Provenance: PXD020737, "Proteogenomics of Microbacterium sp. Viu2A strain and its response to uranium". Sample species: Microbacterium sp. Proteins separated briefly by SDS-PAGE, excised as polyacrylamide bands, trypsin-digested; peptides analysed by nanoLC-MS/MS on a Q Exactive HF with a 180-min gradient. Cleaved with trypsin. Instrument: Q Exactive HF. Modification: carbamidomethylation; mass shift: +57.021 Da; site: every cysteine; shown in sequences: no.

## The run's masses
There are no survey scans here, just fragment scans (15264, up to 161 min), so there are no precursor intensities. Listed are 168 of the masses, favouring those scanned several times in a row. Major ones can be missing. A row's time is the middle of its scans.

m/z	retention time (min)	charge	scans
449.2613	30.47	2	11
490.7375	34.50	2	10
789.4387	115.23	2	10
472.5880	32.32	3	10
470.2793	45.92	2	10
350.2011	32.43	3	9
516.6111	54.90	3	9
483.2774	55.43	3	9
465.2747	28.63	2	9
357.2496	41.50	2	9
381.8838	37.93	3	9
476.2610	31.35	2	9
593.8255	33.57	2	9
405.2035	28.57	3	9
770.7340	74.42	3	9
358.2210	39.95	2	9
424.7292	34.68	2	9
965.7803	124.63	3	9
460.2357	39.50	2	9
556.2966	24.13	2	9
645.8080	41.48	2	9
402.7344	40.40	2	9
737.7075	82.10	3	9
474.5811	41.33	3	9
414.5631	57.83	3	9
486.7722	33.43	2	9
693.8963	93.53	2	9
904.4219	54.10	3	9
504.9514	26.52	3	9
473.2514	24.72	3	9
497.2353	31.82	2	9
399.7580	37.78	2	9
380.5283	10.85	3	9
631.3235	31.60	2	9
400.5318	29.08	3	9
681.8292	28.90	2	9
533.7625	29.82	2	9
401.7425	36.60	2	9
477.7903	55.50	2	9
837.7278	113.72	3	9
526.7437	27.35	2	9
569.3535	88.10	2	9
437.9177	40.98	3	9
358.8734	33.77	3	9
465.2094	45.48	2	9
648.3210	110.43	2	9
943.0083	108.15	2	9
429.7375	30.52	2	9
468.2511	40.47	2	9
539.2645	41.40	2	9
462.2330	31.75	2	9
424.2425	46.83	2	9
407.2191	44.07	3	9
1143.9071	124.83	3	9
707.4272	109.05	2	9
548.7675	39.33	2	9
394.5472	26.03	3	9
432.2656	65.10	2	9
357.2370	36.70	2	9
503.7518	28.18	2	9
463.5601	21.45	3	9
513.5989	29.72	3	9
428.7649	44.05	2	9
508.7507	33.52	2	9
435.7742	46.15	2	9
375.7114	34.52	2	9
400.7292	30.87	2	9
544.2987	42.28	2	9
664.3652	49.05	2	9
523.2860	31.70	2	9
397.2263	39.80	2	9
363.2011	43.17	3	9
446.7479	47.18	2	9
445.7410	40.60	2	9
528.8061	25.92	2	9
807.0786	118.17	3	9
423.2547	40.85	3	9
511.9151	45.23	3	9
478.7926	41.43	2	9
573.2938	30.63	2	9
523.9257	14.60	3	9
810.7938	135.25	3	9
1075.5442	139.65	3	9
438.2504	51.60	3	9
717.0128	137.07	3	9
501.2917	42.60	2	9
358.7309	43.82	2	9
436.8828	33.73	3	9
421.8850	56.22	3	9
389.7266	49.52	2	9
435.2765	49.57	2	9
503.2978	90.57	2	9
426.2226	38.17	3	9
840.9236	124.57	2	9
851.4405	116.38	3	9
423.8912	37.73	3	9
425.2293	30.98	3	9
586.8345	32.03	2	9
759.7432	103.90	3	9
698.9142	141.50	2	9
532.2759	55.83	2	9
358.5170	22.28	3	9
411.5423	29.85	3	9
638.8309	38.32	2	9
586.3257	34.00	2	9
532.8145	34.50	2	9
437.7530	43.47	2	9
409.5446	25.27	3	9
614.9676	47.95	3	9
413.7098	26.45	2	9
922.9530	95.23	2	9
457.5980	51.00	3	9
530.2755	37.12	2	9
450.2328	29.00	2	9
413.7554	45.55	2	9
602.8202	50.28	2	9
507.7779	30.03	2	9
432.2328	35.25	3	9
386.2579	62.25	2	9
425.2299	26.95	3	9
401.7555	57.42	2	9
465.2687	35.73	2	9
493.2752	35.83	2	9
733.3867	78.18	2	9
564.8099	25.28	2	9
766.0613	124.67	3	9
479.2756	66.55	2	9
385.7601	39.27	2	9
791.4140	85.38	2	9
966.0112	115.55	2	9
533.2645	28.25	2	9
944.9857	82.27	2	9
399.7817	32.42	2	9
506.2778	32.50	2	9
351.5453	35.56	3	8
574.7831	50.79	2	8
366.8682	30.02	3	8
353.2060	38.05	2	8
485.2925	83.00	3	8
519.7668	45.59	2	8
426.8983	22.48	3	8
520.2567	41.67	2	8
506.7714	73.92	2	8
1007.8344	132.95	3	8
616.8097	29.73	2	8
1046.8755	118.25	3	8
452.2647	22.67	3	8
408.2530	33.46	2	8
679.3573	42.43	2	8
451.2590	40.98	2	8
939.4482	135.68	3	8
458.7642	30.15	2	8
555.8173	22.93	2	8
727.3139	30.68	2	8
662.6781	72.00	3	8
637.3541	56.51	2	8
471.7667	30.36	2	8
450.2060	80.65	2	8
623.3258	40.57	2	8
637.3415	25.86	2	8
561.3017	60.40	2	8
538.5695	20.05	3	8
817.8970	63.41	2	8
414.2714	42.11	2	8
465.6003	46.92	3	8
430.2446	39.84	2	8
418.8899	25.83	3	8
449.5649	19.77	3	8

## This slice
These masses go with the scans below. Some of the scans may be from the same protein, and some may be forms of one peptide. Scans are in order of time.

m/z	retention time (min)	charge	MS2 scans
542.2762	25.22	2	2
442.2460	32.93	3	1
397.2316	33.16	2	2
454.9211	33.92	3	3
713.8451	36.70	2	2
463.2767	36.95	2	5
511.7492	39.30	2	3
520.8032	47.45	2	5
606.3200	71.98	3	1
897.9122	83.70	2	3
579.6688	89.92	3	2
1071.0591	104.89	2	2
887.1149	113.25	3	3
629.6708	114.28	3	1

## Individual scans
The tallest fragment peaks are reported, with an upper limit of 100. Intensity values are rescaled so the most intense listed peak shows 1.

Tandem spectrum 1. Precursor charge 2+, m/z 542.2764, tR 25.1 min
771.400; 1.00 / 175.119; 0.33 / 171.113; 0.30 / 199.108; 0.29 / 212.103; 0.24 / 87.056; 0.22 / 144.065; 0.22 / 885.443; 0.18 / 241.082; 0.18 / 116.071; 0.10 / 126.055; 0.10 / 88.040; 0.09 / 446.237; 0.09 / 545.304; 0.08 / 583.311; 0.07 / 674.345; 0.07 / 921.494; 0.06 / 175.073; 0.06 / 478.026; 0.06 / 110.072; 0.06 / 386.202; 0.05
Candidate: TPNPEVAAER (0.99)
From: Phosphoglucomutase (Alpha-D-glucose-1,6-bisphosphate-dependent) (pgm, A0ACD4B4C6, Microbacterium maritypicum)
Fragment ions:
imm. N: 87.056
a2+: 171.113
y1+: 175.119
b2+: 199.108
int PN: 212.103
y7++: 386.202
y4+: 446.237
y5+: 545.304
y6+: 674.345
y7+: 771.400
y8+: 885.443

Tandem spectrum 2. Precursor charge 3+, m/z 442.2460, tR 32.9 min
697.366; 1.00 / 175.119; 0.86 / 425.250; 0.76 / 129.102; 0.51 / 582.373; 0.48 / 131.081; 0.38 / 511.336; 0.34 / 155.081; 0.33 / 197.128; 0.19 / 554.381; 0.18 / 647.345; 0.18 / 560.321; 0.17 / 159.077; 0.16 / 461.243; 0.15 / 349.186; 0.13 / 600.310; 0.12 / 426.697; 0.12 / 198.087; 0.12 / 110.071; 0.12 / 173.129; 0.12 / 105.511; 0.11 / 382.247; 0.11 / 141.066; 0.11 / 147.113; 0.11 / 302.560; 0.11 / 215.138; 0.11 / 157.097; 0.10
Candidate: GTGVLTVPGSHTAK (0.90)
From: Protoporphyrinogen oxidase (MLI01_23520, A0A4Y4BBJ8, Microbacterium maritypicum)
Fragment ions:
imm. H: 110.071
y1-H2O+: 129.102
a2+: 131.081
b2-H2O+: 141.066
y1+: 147.113
b2+: 159.077
b3-H2O+: 198.087
y7++: 349.186
y6+: 600.310
y7+: 697.366

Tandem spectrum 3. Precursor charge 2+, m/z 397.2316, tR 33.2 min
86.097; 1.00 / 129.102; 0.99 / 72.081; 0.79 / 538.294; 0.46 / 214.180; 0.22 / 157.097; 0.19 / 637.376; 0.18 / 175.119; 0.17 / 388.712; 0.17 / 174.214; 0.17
Candidate: GVVTYVR (0.99)
From: Elongation factor 4 (lepA, A0AAJ5VDQ4, Microbacterium maritypicum)
Fragment ions:
imm. V: 72.081
a2+: 129.102
b2+: 157.097
y1+: 175.119
p-NH3++: 388.712
y4+: 538.294
y5+: 637.376

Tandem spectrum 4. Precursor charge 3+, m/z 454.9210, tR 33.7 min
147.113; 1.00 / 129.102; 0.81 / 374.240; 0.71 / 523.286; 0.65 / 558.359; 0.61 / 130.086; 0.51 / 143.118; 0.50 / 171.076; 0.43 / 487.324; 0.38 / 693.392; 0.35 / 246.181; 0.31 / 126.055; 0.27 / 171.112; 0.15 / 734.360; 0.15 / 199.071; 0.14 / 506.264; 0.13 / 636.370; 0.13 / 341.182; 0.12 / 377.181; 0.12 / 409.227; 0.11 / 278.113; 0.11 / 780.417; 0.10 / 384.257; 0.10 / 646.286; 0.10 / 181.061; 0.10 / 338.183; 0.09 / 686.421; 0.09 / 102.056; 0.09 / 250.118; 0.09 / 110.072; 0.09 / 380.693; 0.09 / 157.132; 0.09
Candidate: LSHAPGNGAAIGGLK (0.99)
From: Phosphoglucomutase (Alpha-D-glucose-1,6-bisphosphate-dependent) (pgm, A0ACD4B4C6, Microbacterium maritypicum)
Fragment ions:
imm. H: 110.072
y1-H2O+: 129.102
y1-NH3+: 130.086
int IG-CO: 143.118
y1+: 147.113
int IG: 171.112
b3+: 338.183
y4+: 374.240
y5+: 487.324
y6+: 558.359
y8+: 686.421
b8+: 734.360

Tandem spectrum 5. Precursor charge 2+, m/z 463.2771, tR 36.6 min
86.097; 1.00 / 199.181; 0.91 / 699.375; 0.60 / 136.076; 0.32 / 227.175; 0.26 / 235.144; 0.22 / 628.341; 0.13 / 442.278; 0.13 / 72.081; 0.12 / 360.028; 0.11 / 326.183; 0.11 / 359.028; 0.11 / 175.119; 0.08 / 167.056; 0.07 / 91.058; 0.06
Candidate: LIAGEVPAR (0.99)
From: General stress protein 17M-like domain-containing protein (PWF71_10960, A0AAJ5SK05, Microbacterium maritypicum)
Fragment ions:
imm. V: 72.081
imm. L/I: 86.097
y1+: 175.119
a2+: 199.181
b2+: 227.175
y3-NH3+: 326.183
y4+: 442.278
y6+: 628.341
y7+: 699.375

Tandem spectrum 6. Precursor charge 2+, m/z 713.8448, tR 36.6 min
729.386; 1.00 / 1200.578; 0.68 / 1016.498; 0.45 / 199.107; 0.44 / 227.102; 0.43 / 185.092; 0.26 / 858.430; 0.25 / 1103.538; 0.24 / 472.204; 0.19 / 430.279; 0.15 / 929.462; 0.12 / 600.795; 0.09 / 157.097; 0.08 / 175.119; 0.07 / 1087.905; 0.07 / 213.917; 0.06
Candidate: PEPSSAEPSDLAAR (0.99)
From: Protoporphyrinogen oxidase (MLI01_23520, A0A4Y4BBJ8, Microbacterium maritypicum)
Fragment ions:
int PS-CO: 157.097
y1+: 175.119
int PS: 185.092
a2+: 199.107
b2+: 227.102
y4+: 430.279
int PSSAE: 472.204
y12++: 600.795
y7+: 729.386
y8+: 858.430
y9+: 929.462
y10+: 1016.498
y11+: 1103.538
y12+: 1200.578

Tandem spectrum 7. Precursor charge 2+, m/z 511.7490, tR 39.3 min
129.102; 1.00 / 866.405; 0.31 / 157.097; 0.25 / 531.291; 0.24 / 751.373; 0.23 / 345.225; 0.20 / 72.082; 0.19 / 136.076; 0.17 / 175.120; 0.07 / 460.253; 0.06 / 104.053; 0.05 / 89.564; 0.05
Candidate: GVDGYADAVR (0.99)
From: Type II 3-dehydroquinate dehydratase (aroQ, A0ACD4BAY3, Microbacterium maritypicum)
Fragment ions:
imm. V: 72.082
a2+: 129.102
imm. Y: 136.076
b2+: 157.097
y1+: 175.120
y3+: 345.225
y4+: 460.253
y5+: 531.291
y7+: 751.373
y8+: 866.405

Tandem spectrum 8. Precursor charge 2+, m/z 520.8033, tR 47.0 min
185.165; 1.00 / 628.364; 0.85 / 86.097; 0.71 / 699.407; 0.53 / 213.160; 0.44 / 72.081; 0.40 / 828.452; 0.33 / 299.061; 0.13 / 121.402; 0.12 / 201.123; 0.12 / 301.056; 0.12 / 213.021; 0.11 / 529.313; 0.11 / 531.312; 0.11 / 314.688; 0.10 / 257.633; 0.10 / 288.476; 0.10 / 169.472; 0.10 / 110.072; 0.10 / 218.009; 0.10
Candidate: VLEAPPSLSK (0.90)
From: Cold shock domain-containing protein (NMQ05_13510, A0ACD4B3U5, Microbacterium maritypicum)
Fragment ions:
imm. V: 72.081
imm. L/I: 86.097
a2+: 185.165
int SL: 201.123
b2+: 213.160
y6++: 314.688
y5+: 531.312
y6+: 628.364
y7+: 699.407
y8+: 828.452

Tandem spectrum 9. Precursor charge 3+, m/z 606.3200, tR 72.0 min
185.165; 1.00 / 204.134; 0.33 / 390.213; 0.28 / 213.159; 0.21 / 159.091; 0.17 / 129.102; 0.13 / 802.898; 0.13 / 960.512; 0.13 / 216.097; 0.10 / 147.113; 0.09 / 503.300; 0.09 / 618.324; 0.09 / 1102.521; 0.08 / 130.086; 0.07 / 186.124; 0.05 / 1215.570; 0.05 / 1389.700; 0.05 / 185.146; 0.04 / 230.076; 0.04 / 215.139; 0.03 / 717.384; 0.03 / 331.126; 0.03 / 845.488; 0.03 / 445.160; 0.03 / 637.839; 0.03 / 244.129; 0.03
Candidate: VITNDGGSIDKVDIWGK (0.99)
From: 30S ribosomal protein S6 (rpsF, A0ACD4B662, Microbacterium maritypicum)
Fragment ions:
y1-H2O+: 129.102
y1-NH3+: 130.086
y1+: 147.113
imm. W: 159.091
a2+: 185.165
y2-H2O+: 186.124
y2+: 204.134
b2+: 213.159
int IT: 215.139
int TN: 216.097
int ND: 230.076
int DK: 244.129
int TND: 331.126
y3+: 390.213
y4+: 503.300
y5+: 618.324
y12++: 637.839
y15++: 802.898
y7+: 845.488
y8+: 960.512
y13+: 1389.700

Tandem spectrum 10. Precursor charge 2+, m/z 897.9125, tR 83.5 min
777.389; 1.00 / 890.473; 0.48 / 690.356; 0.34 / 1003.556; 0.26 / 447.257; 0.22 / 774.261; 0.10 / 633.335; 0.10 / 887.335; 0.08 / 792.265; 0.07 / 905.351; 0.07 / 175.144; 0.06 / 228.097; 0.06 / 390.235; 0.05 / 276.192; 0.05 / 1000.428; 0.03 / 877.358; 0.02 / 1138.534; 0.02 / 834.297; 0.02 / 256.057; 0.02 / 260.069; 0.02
Candidate: unidentified

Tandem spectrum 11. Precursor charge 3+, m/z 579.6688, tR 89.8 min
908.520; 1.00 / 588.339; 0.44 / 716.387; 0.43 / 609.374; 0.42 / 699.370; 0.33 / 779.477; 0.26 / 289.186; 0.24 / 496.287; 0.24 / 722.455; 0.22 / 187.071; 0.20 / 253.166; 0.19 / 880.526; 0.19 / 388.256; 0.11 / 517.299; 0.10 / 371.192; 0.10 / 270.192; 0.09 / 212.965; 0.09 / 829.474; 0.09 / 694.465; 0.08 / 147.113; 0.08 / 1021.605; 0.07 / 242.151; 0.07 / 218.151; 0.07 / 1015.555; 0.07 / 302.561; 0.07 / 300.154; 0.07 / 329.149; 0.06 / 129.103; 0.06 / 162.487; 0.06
Candidate: LRPELLGEIQAEVAAK (0.99)
From: Fructose-bisphosphate aldolase (fbaA, A0AAD3X654, Microbacterium maritypicum)
Fragment ions:
y1-H2O+: 129.103
y1+: 147.113
int GE: 187.071
y2+: 218.151
int IQ: 242.151
b2-NH3+: 253.166
b2+: 270.192
y3+: 289.186
int LGE: 300.154
int EIQ: 371.192
y4+: 388.256
b4+: 496.287
y5+: 517.299
y6+: 588.339
b5+: 609.374
a6+: 694.465
y7-NH3+: 699.370
y7+: 716.387
b6+: 722.455
b7+: 779.477
y8+: 829.474
a8+: 880.526
b8+: 908.520
b9+: 1021.605

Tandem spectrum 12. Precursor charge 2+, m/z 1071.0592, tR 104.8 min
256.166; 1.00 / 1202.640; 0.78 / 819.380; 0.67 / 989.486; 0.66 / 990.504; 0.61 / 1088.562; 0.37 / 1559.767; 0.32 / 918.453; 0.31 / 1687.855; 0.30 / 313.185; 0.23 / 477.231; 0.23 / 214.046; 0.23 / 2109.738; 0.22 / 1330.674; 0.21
Candidate: AALAQGADLEIVAVNDLTDNK (0.90)
From: Type I glyceraldehyde-3-phosphate dehydrogenase (gap, A0ACD4B9X8, Microbacterium maritypicum)
Fragment ions:
b3+: 256.166
int LAQ: 313.185
y4+: 477.231
y7+: 819.380
y8+: 918.453
y9+: 989.486
y10+: 1088.562
y12+: 1330.674

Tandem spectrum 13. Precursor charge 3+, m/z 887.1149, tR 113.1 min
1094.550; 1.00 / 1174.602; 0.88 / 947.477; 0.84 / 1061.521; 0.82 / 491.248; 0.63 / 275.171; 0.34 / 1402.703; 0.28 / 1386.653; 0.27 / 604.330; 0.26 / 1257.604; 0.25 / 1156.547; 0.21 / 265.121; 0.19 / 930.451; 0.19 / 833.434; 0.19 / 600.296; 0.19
Candidate: YGIGLAKGDDALVEYFNTQLTDGAK (0.90)
From: ABC transporter substrate-binding protein (F6W70_15615, A0A4Y4B383, Microbacterium maritypicum)
Fragment ions:
y3+: 275.171
y5+: 491.248
y6+: 604.330
y8+: 833.434
y9-NH3+: 930.451
y9+: 947.477
b11+: 1061.521
y10+: 1094.550
b12+: 1174.602
y11+: 1257.604
y12+: 1386.653
b14+: 1402.703

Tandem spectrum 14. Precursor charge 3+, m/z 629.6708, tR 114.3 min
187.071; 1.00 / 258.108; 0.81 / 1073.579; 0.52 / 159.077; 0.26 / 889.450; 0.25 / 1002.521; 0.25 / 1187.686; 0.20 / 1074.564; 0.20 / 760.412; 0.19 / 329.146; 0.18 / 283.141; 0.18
Candidate: ADAAATTVIAIEHALTYR (0.90)
From: Acetolactate synthase I/II/III large subunit (ilvB, A0A4Y4B804, Microbacterium maritypicum)
Fragment ions:
a2+: 159.077
b2+: 187.071
b3+: 258.108
b4+: 329.146
y6+: 760.412
y7+: 889.450
y9+: 1073.579

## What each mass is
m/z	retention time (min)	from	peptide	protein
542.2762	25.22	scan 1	TPNPEVAAER	pgm
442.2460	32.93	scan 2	GTGVLTVPGSHTAK	Protoporphyrinogen oxidase (A0A4Y4BBJ8)
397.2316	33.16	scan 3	GVVTYVR	lepA
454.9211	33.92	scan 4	LSHAPGNGAAIGGLK	pgm
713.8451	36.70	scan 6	PEPSSAEPSDLAAR	Protoporphyrinogen oxidase (A0A4Y4BBJ8)
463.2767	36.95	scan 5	LIAGEVPAR	General stress protein 17M-like domain-containing protein (A0AAJ5SK05)
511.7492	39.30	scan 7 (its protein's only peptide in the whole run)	GVDGYADAVR	aroQ (rests on one peptide)
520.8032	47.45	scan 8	VLEAPPSLSK	Cold shock domain-containing protein (A0ACD4B3U5)
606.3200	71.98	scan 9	VITNDGGSIDKVDIWGK	rpsF
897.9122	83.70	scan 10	not assigned	-
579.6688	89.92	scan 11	LRPELLGEIQAEVAAK	fbaA
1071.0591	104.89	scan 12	AALAQGADLEIVAVNDLTDNK	gap
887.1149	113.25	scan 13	YGIGLAKGDDALVEYFNTQLTDGAK	ABC transporter substrate-binding protein (A0A4Y4B383)
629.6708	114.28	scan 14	ADAAATTVIAIEHALTYR	ilvB

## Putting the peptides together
- Scans 1 and 4: 2 peptides of Phosphoglucomutase (Alpha-D-glucose-1,6-bisphosphate-dependent) (pgm, A0ACD4B4C6, Microbacterium maritypicum). These scans cover residues 28-37 and 484-498 of its 547 residues.
- Scans 2 and 6: 2 peptides of Protoporphyrinogen oxidase (MLI01_23520, A0A4Y4BBJ8, Microbacterium maritypicum). These scans cover residues 3-16 and 372-385 of its 521 residues.